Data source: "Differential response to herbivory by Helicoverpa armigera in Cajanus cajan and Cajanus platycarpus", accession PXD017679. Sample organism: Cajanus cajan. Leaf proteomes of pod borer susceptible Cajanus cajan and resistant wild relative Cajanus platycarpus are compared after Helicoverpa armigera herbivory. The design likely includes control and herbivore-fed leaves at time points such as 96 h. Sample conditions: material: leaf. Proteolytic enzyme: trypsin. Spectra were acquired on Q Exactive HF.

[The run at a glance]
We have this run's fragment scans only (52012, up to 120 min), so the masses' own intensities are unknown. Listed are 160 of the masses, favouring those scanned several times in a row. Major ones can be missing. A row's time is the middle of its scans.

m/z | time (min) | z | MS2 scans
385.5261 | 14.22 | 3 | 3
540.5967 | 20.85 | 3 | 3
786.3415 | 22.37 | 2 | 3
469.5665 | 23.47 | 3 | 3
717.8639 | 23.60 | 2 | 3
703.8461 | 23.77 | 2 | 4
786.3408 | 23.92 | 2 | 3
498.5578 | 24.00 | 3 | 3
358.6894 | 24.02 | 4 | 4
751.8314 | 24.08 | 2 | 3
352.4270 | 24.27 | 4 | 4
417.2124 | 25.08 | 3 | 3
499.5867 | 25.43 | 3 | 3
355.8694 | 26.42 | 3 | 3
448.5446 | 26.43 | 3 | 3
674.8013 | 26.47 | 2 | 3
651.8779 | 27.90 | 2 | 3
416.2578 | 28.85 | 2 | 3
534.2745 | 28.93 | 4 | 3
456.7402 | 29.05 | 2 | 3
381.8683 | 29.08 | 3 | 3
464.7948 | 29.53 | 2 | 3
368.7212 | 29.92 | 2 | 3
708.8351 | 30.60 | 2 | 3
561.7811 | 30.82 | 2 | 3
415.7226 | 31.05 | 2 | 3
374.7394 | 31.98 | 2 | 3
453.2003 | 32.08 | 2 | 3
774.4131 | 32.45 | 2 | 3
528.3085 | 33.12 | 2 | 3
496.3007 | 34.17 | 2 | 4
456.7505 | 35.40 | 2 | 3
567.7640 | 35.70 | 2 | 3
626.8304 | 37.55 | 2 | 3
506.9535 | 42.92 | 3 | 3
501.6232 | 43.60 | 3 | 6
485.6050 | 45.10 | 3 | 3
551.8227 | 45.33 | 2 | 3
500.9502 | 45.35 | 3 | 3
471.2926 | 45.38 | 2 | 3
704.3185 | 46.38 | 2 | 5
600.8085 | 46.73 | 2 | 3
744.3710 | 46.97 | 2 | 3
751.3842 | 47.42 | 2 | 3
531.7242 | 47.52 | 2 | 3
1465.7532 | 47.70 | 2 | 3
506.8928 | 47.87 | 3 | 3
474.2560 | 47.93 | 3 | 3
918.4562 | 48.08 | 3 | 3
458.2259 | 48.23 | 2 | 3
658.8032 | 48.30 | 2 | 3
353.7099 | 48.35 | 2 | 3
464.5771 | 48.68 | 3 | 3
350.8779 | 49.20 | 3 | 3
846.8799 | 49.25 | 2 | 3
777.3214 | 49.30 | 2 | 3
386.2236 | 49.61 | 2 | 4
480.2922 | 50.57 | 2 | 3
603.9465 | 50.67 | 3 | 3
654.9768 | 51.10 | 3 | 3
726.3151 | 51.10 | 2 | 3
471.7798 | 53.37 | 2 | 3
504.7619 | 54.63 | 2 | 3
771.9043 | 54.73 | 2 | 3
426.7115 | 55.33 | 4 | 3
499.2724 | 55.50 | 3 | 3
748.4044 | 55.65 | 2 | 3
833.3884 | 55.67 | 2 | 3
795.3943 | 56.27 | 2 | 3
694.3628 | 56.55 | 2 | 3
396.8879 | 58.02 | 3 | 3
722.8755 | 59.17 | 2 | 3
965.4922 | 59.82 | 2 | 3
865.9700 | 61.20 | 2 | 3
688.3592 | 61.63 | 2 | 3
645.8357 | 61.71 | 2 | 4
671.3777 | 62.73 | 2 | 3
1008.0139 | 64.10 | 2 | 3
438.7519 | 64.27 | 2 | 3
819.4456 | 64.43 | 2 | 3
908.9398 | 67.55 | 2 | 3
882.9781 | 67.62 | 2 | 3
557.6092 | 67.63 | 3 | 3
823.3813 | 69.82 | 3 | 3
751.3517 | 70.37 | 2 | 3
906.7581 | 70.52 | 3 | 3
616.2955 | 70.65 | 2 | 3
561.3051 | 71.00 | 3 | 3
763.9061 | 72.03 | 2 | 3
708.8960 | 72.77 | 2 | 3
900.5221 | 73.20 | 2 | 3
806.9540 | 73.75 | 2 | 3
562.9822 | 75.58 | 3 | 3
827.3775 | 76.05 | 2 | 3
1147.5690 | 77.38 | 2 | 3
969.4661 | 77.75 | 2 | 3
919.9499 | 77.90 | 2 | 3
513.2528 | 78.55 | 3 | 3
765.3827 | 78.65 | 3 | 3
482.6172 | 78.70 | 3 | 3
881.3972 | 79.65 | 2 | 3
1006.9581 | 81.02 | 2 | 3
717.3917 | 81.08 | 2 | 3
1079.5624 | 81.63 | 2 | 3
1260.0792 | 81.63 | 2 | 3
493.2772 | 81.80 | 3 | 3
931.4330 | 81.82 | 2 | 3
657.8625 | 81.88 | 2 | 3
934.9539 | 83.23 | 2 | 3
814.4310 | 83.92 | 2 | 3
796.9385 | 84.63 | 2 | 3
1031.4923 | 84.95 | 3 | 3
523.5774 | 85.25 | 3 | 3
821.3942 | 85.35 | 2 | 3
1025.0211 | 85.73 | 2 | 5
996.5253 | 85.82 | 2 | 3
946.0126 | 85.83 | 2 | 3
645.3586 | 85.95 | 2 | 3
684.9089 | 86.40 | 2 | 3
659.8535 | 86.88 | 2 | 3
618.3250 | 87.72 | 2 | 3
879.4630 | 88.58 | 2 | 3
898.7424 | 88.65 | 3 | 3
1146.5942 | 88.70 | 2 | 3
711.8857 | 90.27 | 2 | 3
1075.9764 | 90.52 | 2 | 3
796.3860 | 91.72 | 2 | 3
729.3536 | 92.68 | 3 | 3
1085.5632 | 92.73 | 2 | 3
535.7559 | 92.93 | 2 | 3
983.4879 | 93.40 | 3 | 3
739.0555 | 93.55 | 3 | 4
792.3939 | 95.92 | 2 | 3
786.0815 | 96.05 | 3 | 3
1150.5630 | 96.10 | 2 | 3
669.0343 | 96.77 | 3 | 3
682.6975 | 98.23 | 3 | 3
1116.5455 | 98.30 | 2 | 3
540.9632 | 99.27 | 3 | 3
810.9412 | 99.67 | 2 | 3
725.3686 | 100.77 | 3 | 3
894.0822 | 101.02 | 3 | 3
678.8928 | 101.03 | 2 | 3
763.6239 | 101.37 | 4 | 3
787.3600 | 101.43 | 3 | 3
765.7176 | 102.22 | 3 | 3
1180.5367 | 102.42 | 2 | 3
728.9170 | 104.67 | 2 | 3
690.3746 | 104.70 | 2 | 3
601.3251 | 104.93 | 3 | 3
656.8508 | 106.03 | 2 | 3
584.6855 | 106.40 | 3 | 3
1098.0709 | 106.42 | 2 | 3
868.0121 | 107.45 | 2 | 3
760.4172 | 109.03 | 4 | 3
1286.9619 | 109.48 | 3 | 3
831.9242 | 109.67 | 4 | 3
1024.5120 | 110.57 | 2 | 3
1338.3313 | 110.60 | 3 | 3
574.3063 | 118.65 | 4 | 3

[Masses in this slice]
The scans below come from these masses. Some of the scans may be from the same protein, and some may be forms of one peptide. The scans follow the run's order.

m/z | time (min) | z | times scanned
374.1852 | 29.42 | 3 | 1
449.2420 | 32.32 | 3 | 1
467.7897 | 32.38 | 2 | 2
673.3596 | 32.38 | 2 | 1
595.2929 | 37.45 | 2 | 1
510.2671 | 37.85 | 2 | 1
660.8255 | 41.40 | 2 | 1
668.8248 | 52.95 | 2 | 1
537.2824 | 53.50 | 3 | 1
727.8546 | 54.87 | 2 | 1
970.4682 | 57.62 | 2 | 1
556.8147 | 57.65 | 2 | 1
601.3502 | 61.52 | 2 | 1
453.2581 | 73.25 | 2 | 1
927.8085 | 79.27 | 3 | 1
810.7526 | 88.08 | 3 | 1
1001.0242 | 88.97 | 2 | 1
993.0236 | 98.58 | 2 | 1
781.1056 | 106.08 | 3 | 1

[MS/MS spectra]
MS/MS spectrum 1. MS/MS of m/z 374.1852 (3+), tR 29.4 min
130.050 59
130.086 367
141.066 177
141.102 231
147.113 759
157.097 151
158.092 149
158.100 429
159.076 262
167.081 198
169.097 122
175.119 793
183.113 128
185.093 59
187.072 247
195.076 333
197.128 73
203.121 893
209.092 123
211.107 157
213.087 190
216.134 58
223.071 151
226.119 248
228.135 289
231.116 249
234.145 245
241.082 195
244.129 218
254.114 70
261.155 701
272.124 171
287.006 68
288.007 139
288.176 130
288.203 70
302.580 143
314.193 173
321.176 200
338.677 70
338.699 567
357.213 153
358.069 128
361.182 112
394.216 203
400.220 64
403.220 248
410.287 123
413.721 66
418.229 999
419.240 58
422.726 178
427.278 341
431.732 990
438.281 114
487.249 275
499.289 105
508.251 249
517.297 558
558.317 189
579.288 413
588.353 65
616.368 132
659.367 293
Proposed peptide: EEGETMLRR - 95%
Source protein: Homocysteine S-methyltransferase 3 (KK1_007697, A0A151U6Y9)
Fragment assignments:
175.12  y(1)
288.18  y(4)++
338.70  y(5)++
403.22  y(6)++
431.73  y(7)++
158.09  y(1)-NH3
314.19  y(2)-NH3
427.28  y(3)-NH3
558.32  y(4)-NH3
659.37  y(5)-NH3
394.22  y(6)-H2O++
422.73  y(7)-H2O++
487.25  y(8)-H2O++
241.08  b(2)-H2O

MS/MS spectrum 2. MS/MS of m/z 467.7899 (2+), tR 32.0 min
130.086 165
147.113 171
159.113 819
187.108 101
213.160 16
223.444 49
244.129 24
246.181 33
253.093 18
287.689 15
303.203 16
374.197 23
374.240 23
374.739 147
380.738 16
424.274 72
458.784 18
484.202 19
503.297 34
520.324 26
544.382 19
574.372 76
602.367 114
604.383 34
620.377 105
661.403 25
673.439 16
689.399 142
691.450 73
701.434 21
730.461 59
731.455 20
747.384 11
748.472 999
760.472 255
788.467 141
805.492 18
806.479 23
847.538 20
Proposed peptide: SVGGIVKFK - 70%
Source protein: Auxin-induced protein 6B (KK1_026300, A0A151SAF4), if the peptide is right
Fragment assignments:
147.11  y(1)
691.45  y(6)
748.47  y(7)
374.74  y(7)++
847.54  y(8)
424.27  y(8)++
187.11  b(2)
244.13  b(3)
788.47  b(8)
130.09  y(1)-NH3
159.11  a(2)
760.47  a(8)
458.78  precursor-H2O++
213.16  internal IV

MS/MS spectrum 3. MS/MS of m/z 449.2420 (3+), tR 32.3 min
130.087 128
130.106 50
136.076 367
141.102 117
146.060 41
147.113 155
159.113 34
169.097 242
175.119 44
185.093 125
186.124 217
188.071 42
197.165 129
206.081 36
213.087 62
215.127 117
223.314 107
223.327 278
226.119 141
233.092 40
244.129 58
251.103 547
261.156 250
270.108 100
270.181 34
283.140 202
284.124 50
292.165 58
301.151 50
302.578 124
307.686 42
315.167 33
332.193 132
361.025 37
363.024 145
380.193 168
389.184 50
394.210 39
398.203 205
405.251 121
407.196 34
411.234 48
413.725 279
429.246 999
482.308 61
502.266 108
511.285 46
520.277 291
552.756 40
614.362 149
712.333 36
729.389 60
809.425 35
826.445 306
Proposed peptide: DYKIPDGKPANK - 99%
Source protein: inorganic diphosphatase (KK1_029858, A0A151S0Z7)
Fragment assignments:
147.11  y(1)
261.16  y(2)
332.19  y(3)
429.25  y(4)
215.13  y(4)++
614.36  y(6)
307.69  y(6)++
729.39  y(7)
826.45  y(8)
413.73  y(8)++
407.20  b(3)
520.28  b(4)
130.09  y(1)-NH3
244.13  y(2)-NH3
315.17  y(3)-NH3
411.23  y(4)-H2O
389.18  b(3)-H2O
502.27  b(4)-H2O
251.10  a(2)
141.10  internal PA-CO
169.10  internal PA
185.09  internal PD-CO
186.12  internal GK
213.09  internal PD
270.11  internal PDG
283.14  internal PAN
292.17  internal YK
301.15  internal DGK
398.20  internal PDGK
405.25  internal YKI
136.08  Imm-Y

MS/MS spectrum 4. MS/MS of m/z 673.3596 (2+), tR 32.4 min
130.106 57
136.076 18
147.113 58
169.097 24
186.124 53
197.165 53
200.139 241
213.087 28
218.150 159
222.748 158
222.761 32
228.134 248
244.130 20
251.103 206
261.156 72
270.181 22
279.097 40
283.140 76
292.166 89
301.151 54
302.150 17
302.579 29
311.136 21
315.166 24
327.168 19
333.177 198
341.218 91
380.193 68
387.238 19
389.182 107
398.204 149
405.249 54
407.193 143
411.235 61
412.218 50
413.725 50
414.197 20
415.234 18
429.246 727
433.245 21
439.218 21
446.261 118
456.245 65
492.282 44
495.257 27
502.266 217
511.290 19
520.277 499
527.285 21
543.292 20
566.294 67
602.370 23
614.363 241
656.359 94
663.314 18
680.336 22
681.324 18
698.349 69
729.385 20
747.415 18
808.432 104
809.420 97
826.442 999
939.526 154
Same neutral mass as scan 3, in a different charge state and at about the same time. The peaks in common include scan 3's b(4), y(1), y(2), y(4), y(6), y(7), y(8) and y(8)++.
Proposed peptide: DYKIPDGKPANK - 99%
Source protein: inorganic diphosphatase (KK1_029858, A0A151S0Z7)
Fragment assignments:
147.11  y(1)
261.16  y(2)
429.25  y(4)
614.36  y(6)
729.39  y(7)
826.44  y(8)
413.73  y(8)++
939.53  y(9)
279.10  b(2)
407.19  b(3)
520.28  b(4)
244.13  y(2)-NH3
315.17  y(3)-NH3
411.24  y(4)-H2O
412.22  y(4)-NH3
808.43  y(8)-H2O
809.42  y(8)-NH3
389.18  b(3)-H2O
502.27  b(4)-H2O
251.10  a(2)
492.28  a(4)
169.10  internal PA
186.12  internal GK
213.09  internal PD
283.14  internal PAN
292.17  internal YK
301.15  internal DGK
398.20  internal PDGK
405.25  internal YKI
495.26  internal PDGKP
566.29  internal PDGKPA
136.08  Imm-Y

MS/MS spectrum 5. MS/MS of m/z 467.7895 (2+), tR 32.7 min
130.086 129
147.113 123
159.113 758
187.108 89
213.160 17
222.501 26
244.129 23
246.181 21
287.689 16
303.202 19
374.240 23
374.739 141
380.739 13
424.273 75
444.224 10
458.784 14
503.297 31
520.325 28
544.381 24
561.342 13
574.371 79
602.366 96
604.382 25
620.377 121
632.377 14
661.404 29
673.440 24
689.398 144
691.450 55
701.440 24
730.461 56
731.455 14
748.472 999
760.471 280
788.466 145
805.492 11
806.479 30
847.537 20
Proposed peptide: SVGGIVKFK - 65%
Source protein: Auxin-induced protein 6B (KK1_026300, A0A151SAF4), if the peptide is right
Fragment assignments:
147.11  y(1)
691.45  y(6)
748.47  y(7)
374.74  y(7)++
847.54  y(8)
424.27  y(8)++
187.11  b(2)
244.13  b(3)
788.47  b(8)
130.09  y(1)-NH3
159.11  a(2)
760.47  a(8)
458.78  precursor-H2O++
213.16  internal IV

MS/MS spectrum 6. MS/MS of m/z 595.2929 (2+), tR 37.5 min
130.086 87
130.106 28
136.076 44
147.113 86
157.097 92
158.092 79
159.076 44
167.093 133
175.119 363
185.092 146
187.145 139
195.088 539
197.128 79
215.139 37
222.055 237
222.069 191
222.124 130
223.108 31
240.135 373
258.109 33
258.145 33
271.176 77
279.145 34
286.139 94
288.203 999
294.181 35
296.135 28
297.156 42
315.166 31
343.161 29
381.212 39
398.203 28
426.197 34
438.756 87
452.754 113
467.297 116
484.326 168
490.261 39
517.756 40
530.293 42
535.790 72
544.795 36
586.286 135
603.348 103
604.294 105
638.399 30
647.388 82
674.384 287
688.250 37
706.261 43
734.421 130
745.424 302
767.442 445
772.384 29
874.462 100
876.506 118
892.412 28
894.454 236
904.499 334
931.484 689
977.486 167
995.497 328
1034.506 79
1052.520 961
Proposed peptide: HGTC(cam)SYPVIR - 99%
Source protein: Ribonuclease 2 (KK1_045354, A0A151QU08)
Fragment assignments:
175.12  y(1)
288.20  y(2)
484.33  y(4)
647.39  y(5)
734.42  y(6)
894.45  y(7)
995.50  y(8)
1052.52  y(9)
195.09  b(2)
296.14  b(3)
706.26  b(6)
158.09  y(1)-NH3
271.18  y(2)-NH3
467.30  y(4)-NH3
977.49  y(8)-H2O
1034.51  y(9)-H2O
517.76  y(9)-H2O++
688.25  b(6)-H2O
167.09  a(2)
586.29  precursor-H2O++
159.08  internal GT
197.13  internal PV
136.08  Imm-Y
Probable co-eluting peptide: EKGEAALSDIR [z=2] - b(2) 258.15, b(3) 315.17, y(4) 490.26, y(5) 603.35, y(6) 674.38, y(7) 745.42, y(8) 874.46, y(9) 931.48

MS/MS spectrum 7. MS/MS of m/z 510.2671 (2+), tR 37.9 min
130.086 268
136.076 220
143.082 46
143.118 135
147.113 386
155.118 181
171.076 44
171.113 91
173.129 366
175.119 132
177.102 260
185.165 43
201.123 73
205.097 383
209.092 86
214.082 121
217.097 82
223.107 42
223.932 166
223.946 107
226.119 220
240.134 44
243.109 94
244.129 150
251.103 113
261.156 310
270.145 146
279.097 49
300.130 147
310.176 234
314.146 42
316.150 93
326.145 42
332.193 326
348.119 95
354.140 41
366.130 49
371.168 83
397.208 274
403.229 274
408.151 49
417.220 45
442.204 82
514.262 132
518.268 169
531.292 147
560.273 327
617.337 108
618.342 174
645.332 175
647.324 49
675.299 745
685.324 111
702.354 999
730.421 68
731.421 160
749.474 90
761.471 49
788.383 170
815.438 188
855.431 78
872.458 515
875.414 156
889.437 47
Proposed peptide: FGLGNQAANK - 99%
Source protein: inorganic diphosphatase (KK1_029858, A0A151S0Z7)
Fragment assignments:
147.11  y(1)
261.16  y(2)
332.19  y(3)
403.23  y(4)
531.29  y(5)
645.33  y(6)
702.35  y(7)
815.44  y(8)
872.46  y(9)
205.10  b(2)
130.09  y(1)-NH3
244.13  y(2)-NH3
514.26  y(5)-NH3
685.32  y(7)-NH3
855.43  y(9)-NH3
177.10  a(2)
143.08  internal AA
143.12  internal GL-CO
171.11  internal GL
243.11  internal NQ
300.13  internal GNQ
314.15  internal NQA
371.17  internal GNQA
Probable co-eluting peptide: STVLVTGAGGR [z=2] - y(1) 175.12, y(5) 417.22, y(6) 518.27, y(7) 617.34, y(8) 730.42

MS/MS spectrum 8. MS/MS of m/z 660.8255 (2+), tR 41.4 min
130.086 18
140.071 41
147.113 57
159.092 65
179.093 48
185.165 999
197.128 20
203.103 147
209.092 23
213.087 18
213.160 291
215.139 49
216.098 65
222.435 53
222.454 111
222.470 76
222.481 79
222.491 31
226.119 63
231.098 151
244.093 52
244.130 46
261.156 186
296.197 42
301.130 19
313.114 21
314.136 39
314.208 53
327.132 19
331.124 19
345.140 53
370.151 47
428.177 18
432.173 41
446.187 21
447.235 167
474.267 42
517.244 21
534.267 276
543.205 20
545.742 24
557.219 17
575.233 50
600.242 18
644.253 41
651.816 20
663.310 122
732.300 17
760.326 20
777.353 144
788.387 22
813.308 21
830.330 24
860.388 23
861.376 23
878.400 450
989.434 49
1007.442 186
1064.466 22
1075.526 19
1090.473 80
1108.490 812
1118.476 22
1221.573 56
Proposed peptide: VITETNESWNK - 99%
Source protein: inorganic diphosphatase (KK1_029858, A0A151S0Z7)
Fragment assignments:
147.11  y(1)
261.16  y(2)
447.24  y(3)
534.27  y(4)
663.31  y(5)
777.35  y(6)
878.40  y(7)
1007.44  y(8)
1108.49  y(9)
1221.57  y(10)
213.16  b(2)
314.21  b(3)
130.09  y(1)-NH3
244.13  y(2)-NH3
517.24  y(4)-NH3
760.33  y(6)-NH3
860.39  y(7)-H2O
861.38  y(7)-NH3
989.43  y(8)-H2O
1090.47  y(9)-H2O
545.74  y(9)-H2O++
296.20  b(3)-H2O
185.17  a(2)
651.82  precursor-H2O++
197.13  internal IT-H2O
203.10  internal TE-CO
213.09  internal TE-H2O
215.14  internal IT
216.10  internal TN
231.10  internal TE
244.09  internal NE
301.13  internal WN
313.11  internal NES-H2O
327.13  internal ETN-H2O
331.12  internal NES
345.14  internal ETN
432.17  internal TNES
446.19  internal TETN
159.09  Imm-W

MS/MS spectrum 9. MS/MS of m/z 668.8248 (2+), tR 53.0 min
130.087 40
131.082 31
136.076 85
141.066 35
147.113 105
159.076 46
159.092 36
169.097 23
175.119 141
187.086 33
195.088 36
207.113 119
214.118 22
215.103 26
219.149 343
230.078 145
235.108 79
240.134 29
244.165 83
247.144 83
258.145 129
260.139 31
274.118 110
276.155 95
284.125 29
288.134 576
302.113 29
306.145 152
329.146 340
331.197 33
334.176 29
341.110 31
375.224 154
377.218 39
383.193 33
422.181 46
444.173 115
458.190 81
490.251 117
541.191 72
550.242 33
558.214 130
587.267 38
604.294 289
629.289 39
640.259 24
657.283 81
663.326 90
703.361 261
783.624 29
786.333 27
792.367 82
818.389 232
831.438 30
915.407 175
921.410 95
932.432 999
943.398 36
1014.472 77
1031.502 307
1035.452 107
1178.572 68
Proposed peptide: ASFVNDVNDVEK - 99%
Source protein: inorganic diphosphatase (KK1_029858, A0A151S0Z7)
Fragment assignments:
147.11  y(1)
276.16  y(2)
375.22  y(3)
490.25  y(4)
604.29  y(5)
703.36  y(6)
818.39  y(7)
932.43  y(8)
1031.50  y(9)
1178.57  y(10)
159.08  b(2)
306.15  b(3)
130.09  y(1)-NH3
258.15  y(2)-H2O
587.27  y(5)-NH3
915.41  y(8)-NH3
1014.47  y(9)-NH3
141.07  b(2)-H2O
288.13  b(3)-H2O
131.08  a(2)
207.11  internal SF-CO
214.12  internal VN
215.10  internal DV
219.15  internal FV-CO
230.08  internal ND
235.11  internal SF
247.14  internal FV
329.15  internal VND
334.18  internal SFV
444.17  internal DVND
458.19  internal NDVE

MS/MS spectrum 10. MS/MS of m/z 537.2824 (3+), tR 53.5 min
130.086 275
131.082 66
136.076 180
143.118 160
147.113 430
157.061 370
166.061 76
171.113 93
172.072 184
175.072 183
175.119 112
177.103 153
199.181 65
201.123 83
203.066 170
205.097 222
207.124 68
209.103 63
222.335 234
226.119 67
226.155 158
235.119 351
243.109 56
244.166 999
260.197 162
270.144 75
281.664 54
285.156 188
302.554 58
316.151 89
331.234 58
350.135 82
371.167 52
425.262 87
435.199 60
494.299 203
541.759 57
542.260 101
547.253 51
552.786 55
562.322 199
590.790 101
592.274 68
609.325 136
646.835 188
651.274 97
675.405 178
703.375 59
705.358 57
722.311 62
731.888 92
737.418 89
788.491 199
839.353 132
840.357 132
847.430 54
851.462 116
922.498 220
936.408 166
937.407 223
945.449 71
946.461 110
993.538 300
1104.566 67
Relative to scan 7, this peptide measures about 590.31 Da heavier. Shared peaks include scan 7's b(2) and y(1). Moved by the same mass: that scan's y(2) to 851.46 (y(7) here), y(3) to 922.50 (y(8) here), y(4) to 993.54 (y(9) here).
Proposed peptide: FGLGNQAANKDYALK - 99%
Source protein: inorganic diphosphatase (KK1_029858, A0A151S0Z7)
Fragment assignments:
147.11  y(1)
260.20  y(2)
331.23  y(3)
494.30  y(4)
609.33  y(5)
737.42  y(6)
851.46  y(7)
922.50  y(8)
993.54  y(9)
646.84  y(12)++
703.38  y(13)++
731.89  y(14)++
205.10  b(2)
130.09  y(1)-NH3
1104.57  y(10)-NH3
552.79  y(10)-NH3++
177.10  a(2)
285.16  internal LGN
350.14  internal DYA
371.17  internal GNQA
136.08  Imm-Y

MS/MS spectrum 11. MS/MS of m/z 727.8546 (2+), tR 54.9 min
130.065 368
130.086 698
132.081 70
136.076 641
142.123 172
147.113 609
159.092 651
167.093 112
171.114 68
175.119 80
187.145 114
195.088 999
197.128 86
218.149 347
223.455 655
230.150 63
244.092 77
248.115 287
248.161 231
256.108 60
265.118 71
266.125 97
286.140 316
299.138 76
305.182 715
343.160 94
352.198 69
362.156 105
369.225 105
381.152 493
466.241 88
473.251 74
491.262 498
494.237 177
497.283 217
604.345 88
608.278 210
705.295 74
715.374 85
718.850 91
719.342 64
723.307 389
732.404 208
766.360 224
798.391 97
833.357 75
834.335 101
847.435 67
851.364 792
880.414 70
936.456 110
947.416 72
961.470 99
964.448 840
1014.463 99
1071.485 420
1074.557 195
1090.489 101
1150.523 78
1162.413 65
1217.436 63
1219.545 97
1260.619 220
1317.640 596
Proposed peptide: HGADLNDQLWSAK - 99%
Source protein: Homocysteine S-methyltransferase 3 (KK1_007697, A0A151U6Y9)
Fragment assignments:
147.11  y(1)
218.15  y(2)
305.18  y(3)
491.26  y(4)
604.35  y(5)
732.40  y(6)
847.44  y(7)
961.47  y(8)
1074.56  y(9)
1260.62  y(11)
1317.64  y(12)
195.09  b(2)
266.13  b(3)
381.15  b(4)
494.24  b(5)
608.28  b(6)
723.31  b(7)
362.16  b(7)++
851.36  b(8)
964.45  b(9)
1150.52  b(10)
130.09  y(1)-NH3
473.25  y(4)-H2O
715.37  y(6)-NH3
248.12  b(3)-H2O
705.30  b(7)-H2O
833.36  b(8)-H2O
834.34  b(8)-NH3
947.42  b(9)-NH3
1219.55  b(11)-H2O
167.09  a(2)
466.24  a(5)
936.46  a(9)
718.85  precursor-H2O++
719.34  precursor-NH3++
244.09  internal DQ
343.16  internal DLN
159.09  Imm-W

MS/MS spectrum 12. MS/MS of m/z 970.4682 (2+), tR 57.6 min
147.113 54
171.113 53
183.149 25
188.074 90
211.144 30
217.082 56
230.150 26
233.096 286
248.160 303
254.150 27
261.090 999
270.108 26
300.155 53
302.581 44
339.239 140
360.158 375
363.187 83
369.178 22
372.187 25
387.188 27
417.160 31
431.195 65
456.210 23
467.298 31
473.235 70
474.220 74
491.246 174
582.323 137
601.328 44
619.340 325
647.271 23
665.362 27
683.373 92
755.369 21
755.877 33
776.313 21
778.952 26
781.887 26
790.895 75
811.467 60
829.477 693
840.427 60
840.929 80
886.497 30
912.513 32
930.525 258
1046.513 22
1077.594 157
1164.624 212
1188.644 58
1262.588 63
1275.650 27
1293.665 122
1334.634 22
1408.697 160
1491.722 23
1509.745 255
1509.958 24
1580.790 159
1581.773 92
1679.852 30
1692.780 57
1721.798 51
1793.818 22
Proposed peptide: MEVATDESFTPIKQDTK - 99%
Source protein: inorganic diphosphatase (KK1_029858, A0A151S0Z7)
Fragment assignments:
147.11  y(1)
248.16  y(2)
363.19  y(3)
491.25  y(4)
619.34  y(5)
829.48  y(7)
930.53  y(8)
1077.59  y(9)
1164.62  y(10)
1293.67  y(11)
1408.70  y(12)
1509.75  y(13)
755.37  y(13)++
1580.79  y(14)
790.90  y(14)++
1679.85  y(15)
840.43  y(15)++
261.09  b(2)
360.16  b(3)
431.20  b(4)
647.27  b(6)
776.31  b(7)
1692.78  b(15)
1793.82  b(16)
230.15  y(2)-H2O
473.24  y(4)-H2O
474.22  y(4)-NH3
601.33  y(5)-H2O
811.47  y(7)-H2O
912.51  y(8)-H2O
1275.65  y(11)-H2O
1491.72  y(13)-H2O
781.89  y(14)-H2O++
233.10  a(2)
171.11  internal VA
183.15  internal PI-CO
211.14  internal PI
217.08  internal TD
300.16  internal EVA
339.24  internal PIK
372.19  internal KQD
387.19  internal VATD
417.16  internal ATDE
467.30  internal PIKQ
582.32  internal PIKQD
683.37  internal PIKQDT
755.88  y(13)++ M+1
840.93  y(15)++ M+1

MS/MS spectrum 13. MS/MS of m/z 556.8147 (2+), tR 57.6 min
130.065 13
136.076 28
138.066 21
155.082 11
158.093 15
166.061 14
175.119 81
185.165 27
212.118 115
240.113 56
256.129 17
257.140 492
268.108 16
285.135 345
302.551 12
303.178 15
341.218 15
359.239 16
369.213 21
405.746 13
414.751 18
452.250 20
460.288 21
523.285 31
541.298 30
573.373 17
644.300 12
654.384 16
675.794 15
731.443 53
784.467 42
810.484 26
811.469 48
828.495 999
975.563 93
Proposed peptide: HFPGTLTAIR - 99%
Source protein: inorganic diphosphatase (KK1_029858, A0A151S0Z7)
Fragment assignments:
175.12  y(1)
359.24  y(3)
460.29  y(4)
573.37  y(5)
731.44  y(7)
828.50  y(8)
414.75  y(8)++
975.56  y(9)
285.14  b(2)
158.09  y(1)-NH3
810.48  y(8)-H2O
811.47  y(8)-NH3
405.75  y(8)-H2O++
257.14  a(2)
155.08  internal PG
256.13  internal PGT
369.21  internal PGTL
541.30  internal PGTLTA

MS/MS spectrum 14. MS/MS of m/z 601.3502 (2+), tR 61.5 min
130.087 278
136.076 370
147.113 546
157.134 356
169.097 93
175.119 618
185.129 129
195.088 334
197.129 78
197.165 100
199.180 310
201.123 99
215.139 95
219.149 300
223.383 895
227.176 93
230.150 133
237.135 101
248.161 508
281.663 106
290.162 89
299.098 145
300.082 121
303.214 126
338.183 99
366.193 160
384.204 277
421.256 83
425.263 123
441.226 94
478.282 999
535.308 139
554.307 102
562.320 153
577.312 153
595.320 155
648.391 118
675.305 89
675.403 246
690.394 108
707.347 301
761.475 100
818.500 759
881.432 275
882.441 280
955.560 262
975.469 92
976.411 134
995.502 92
Proposed peptide: FVHGLISSITK - 99%
Source protein: Homocysteine S-methyltransferase 3 (KK1_007697, A0A151U6Y9)
Fragment assignments:
147.11  y(1)
248.16  y(2)
535.31  y(5)
648.39  y(6)
761.48  y(7)
818.50  y(8)
955.56  y(9)
478.28  y(9)++
384.20  b(3)
441.23  b(4)
554.31  b(5)
130.09  y(1)-NH3
230.15  y(2)-H2O
366.19  b(3)-H2O
219.15  a(2)
195.09  internal HG
197.13  internal IT-H2O
199.18  internal LI-CO
201.12  internal IS
215.14  internal IT
227.18  internal LI
237.14  internal VH
421.26  internal HGLI

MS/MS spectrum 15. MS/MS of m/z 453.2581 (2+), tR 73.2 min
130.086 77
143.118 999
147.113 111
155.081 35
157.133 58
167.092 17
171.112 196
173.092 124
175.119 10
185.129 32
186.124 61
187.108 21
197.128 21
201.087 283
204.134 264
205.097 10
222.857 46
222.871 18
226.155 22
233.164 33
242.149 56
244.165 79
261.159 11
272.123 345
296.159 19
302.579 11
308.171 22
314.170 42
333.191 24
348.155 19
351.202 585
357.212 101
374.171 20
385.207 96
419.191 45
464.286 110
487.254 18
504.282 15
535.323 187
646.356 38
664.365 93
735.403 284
Proposed peptide: GIAEAIFGK - 99%
Source protein: Homocysteine S-methyltransferase 3 (KK1_007697, A0A151U6Y9)
Fragment assignments:
147.11  y(1)
204.13  y(2)
351.20  y(3)
464.29  y(4)
535.32  y(5)
664.37  y(6)
735.40  y(7)
171.11  b(2)
242.15  b(3)
130.09  y(1)-NH3
186.12  y(2)-H2O
187.11  y(2)-NH3
333.19  y(3)-H2O
646.36  y(6)-H2O
143.12  a(2)
157.13  internal IA-CO
173.09  internal AE-CO
185.13  internal IA
201.09  internal AE
205.10  internal FG
233.16  internal IF-CO
261.16  internal IF
272.12  internal AEA
296.16  internal IAE-H2O
314.17  internal IAE
385.21  internal IAEA

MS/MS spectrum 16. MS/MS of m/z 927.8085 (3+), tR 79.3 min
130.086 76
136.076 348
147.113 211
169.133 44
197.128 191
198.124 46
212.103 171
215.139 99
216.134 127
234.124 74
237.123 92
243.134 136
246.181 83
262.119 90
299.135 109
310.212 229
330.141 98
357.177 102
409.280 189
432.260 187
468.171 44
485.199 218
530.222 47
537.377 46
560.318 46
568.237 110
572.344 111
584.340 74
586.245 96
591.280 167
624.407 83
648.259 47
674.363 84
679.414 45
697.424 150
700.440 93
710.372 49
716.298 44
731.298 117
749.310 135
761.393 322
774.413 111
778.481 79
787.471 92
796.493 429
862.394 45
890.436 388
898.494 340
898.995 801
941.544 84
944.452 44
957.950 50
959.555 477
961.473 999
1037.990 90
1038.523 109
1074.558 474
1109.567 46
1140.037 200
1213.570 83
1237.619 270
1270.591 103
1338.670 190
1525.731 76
Proposed peptide: ATSKPVLVYPNSGETYIAESNQWVK - 99%
Source protein: Homocysteine S-methyltransferase 3 (KK1_007697, A0A151U6Y9)
Fragment assignments:
147.11  y(1)
246.18  y(2)
432.26  y(3)
560.32  y(4)
674.36  y(5)
761.39  y(6)
890.44  y(7)
961.47  y(8)
1074.56  y(9)
1237.62  y(10)
1338.67  y(11)
584.34  b(6)
697.42  b(7)
796.49  b(8)
959.56  b(9)
130.09  y(1)-NH3
944.45  y(8)-NH3
679.41  b(7)-H2O
778.48  b(8)-H2O
941.54  b(9)-H2O
169.13  internal PV-CO
197.13  internal PV
198.12  internal SK-H2O
212.10  internal PN
216.13  internal SK
299.14  internal PNS
310.21  internal PVL
330.14  internal SNQ
409.28  internal PVLV
485.20  internal PNSGE
572.34  internal PVLVY
586.25  internal PNSGET
136.08  Imm-Y

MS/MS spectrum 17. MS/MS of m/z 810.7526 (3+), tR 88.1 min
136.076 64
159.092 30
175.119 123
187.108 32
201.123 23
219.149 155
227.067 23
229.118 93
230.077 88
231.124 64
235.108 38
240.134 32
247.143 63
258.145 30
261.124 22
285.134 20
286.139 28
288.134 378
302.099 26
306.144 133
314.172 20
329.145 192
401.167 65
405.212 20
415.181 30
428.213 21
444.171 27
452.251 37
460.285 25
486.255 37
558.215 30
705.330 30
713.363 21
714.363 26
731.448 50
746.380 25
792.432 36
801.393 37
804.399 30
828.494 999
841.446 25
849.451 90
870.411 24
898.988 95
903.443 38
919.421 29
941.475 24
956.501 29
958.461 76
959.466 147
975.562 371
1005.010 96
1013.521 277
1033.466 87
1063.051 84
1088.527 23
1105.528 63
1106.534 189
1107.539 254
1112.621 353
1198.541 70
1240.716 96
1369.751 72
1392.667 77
Relative to scan 9, the neutral mass is about 1093.60 Da heavier. The peaks in common include that scan's b(3). Shifted by that mass: that scan's y(1) to 1240.72 (y(11) here), y(2) to 1369.75 (y(12) here).
Proposed peptide: ASFVNDVNDVEKHFPGTLTAIR - 99%
Source protein: inorganic diphosphatase (KK1_029858, A0A151S0Z7)
Fragment assignments:
175.12  y(1)
460.29  y(4)
731.45  y(7)
828.49  y(8)
975.56  y(9)
1112.62  y(10)
1240.72  y(11)
1369.75  y(12)
792.43  y(14)++
849.45  y(15)++
898.99  y(16)++
956.50  y(17)++
1013.52  y(18)++
1063.05  y(19)++
306.14  b(3)
405.21  b(4)
1005.01  y(18)-NH3++
288.13  b(3)-H2O
870.41  b(16)-NH3++
219.15  internal FV-CO
230.08  internal ND
235.11  internal SF
240.13  internal EK-H2O
247.14  internal FV
258.15  internal EK
285.13  internal HF
329.15  internal VND
428.21  internal VNDV
444.17  internal DVND
Probable co-eluting peptide: VEDGIFGTSGGFGFTK [z=2] - b(2) 229.12, b(4) 401.17, y(4) 452.25, y(7) 713.36, y(10) 958.46, y(11) 1105.53

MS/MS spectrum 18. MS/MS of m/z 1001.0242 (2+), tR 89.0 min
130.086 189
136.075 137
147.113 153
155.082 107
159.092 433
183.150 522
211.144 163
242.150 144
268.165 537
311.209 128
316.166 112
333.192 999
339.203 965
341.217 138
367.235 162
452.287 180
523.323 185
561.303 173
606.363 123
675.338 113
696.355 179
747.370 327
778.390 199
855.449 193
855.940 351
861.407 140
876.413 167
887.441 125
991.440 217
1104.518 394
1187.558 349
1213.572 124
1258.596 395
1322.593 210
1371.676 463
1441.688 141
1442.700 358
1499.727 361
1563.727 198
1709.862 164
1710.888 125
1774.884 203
Proposed peptide: VKPLGALAM(ox)IDEGELDWK - 99%
Source protein: inorganic diphosphatase (KK1_029858, A0A151S0Z7)
Fragment assignments:
147.11  y(1)
333.19  y(2)
561.30  y(4)
747.37  y(6)
876.41  y(7)
991.44  y(8)
1104.52  y(9)
1322.59  y(11)
1563.73  y(14)
887.44  y(16)++
130.09  y(1)-NH3
316.17  y(2)-NH3
1187.56  y(10)-CH4SO
1258.60  y(11)-CH4SO
1371.68  y(12)-CH4SO
211.14  b(2)-NH3
242.15  internal LGA
268.17  internal PLG
339.20  internal PLGA
452.29  internal PLGAL
523.32  internal PLGALA
159.09  Imm-W

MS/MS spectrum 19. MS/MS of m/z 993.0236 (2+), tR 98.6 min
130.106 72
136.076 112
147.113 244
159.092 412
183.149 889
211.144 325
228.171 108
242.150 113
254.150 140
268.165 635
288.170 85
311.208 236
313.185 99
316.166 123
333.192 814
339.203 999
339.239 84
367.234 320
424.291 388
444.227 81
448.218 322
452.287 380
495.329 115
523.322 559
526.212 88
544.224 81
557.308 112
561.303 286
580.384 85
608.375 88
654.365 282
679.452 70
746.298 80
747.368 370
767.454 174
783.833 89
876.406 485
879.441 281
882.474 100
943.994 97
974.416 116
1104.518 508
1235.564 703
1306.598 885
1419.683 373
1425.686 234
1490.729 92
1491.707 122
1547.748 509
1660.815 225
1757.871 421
Compared with scan 18, this peptide measures about 16.00 Da lighter. Recurring here: that scan's y(1), y(2), y(4), y(6), y(7) and y(9). Shifted by that mass, divided by the ion's charge: scan 18's y(11) to 1306.60, y(14) to 1547.75, y(16)++ to 879.44.
Proposed peptide: VKPLGALAMIDEGELDWK - 99%
Source protein: inorganic diphosphatase (KK1_029858, A0A151S0Z7)
Fragment assignments:
147.11  y(1)
333.19  y(2)
448.22  y(3)
561.30  y(4)
747.37  y(6)
876.41  y(7)
1104.52  y(9)
1235.56  y(10)
1306.60  y(11)
1419.68  y(12)
1490.73  y(13)
1547.75  y(14)
1660.82  y(15)
1757.87  y(16)
879.44  y(16)++
228.17  b(2)
495.33  b(5)
679.45  b(7)
316.17  y(2)-NH3
974.42  y(8)-NH3
211.14  b(2)-NH3
242.15  internal LGA
268.17  internal PLG
313.19  internal GALA
339.20  internal PLGA
339.24  internal KPL
452.29  internal PLGAL
523.32  internal PLGALA
159.09  Imm-W

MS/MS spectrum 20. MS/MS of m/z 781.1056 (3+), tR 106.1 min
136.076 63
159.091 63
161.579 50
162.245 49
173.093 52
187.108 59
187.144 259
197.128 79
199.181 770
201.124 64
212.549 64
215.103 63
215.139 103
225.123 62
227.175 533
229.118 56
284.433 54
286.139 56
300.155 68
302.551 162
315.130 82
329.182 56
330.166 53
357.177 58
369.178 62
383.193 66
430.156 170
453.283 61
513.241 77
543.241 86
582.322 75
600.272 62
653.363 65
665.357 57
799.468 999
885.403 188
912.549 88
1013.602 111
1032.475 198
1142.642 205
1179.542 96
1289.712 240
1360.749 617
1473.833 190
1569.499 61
Proposed peptide: ILVDAGADLIAFETIPNKLEAK - 90%
Source protein: Homocysteine S-methyltransferase 3 (KK1_007697, A0A151U6Y9)
Fragment assignments:
799.47  y(7)
912.55  y(8)
1013.60  y(9)
1142.64  y(10)
1289.71  y(11)
1360.75  y(12)
1473.83  y(13)
227.18  b(2)
201.12  y(2)-NH3
329.18  y(3)-H2O
330.17  y(3)-NH3
199.18  a(2)
187.11  internal VD-CO
187.14  internal TI-CO
197.13  internal TI-H2O
215.10  internal VD
215.14  internal TI
229.12  internal DL
286.14  internal VDA
300.16  internal ADL
315.13  internal DAGA
357.18  internal GADL
453.28  internal IPNK
582.32  internal PNKLE
653.36  internal PNKLEA

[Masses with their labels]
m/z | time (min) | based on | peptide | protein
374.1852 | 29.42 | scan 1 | EEGETMLRR | Homocysteine S-methyltransferase 3 (A0A151U6Y9)
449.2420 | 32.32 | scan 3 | DYKIPDGKPANK | inorganic diphosphatase (A0A151S0Z7)
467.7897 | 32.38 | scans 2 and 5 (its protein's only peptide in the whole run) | SVGGIVKFK (uncertain) | Auxin-induced protein 6B (A0A151SAF4), if the peptide is right (rests on one peptide)
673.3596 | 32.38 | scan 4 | DYKIPDGKPANK | inorganic diphosphatase (A0A151S0Z7)
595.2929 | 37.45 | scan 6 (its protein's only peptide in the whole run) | HGTC(cam)SYPVIR | Ribonuclease 2 (A0A151QU08) (rests on one peptide)
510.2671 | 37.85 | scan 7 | FGLGNQAANK | inorganic diphosphatase (A0A151S0Z7)
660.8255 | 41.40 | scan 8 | VITETNESWNK | inorganic diphosphatase (A0A151S0Z7)
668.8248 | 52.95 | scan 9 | ASFVNDVNDVEK | inorganic diphosphatase (A0A151S0Z7)
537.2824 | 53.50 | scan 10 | FGLGNQAANKDYALK | inorganic diphosphatase (A0A151S0Z7)
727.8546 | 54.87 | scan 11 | HGADLNDQLWSAK | Homocysteine S-methyltransferase 3 (A0A151U6Y9)
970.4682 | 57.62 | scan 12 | MEVATDESFTPIKQDTK | inorganic diphosphatase (A0A151S0Z7)
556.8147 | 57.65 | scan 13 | HFPGTLTAIR | inorganic diphosphatase (A0A151S0Z7)
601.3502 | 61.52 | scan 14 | FVHGLISSITK | Homocysteine S-methyltransferase 3 (A0A151U6Y9)
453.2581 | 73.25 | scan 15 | GIAEAIFGK | Homocysteine S-methyltransferase 3 (A0A151U6Y9)
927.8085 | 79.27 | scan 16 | ATSKPVLVYPNSGETYIAESNQWVK | Homocysteine S-methyltransferase 3 (A0A151U6Y9)
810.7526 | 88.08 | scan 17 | ASFVNDVNDVEKHFPGTLTAIR | inorganic diphosphatase (A0A151S0Z7)
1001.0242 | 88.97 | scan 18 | VKPLGALAM(ox)IDEGELDWK | inorganic diphosphatase (A0A151S0Z7)
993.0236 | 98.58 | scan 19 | VKPLGALAMIDEGELDWK | inorganic diphosphatase (A0A151S0Z7)
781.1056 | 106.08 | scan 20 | ILVDAGADLIAFETIPNKLEAK | Homocysteine S-methyltransferase 3 (A0A151U6Y9)

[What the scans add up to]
- Scans 1, 11, 14, 15, 16 and 20: 6 peptides of Homocysteine S-methyltransferase 3 (KK1_007697, A0A151U6Y9). These scans cover residues 37-49, 93-101, 177-198, 256-291 and 328-336 of its 342 residues.
- Scans 3, 4, 7, 8, 9, 10, 12, 13, 17, 18 and 19: 9 peptides of inorganic diphosphatase (KK1_029858, A0A151S0Z7). These scans cover residues 107-123, 183-200, 211-232 and 237-274 of its 288 residues.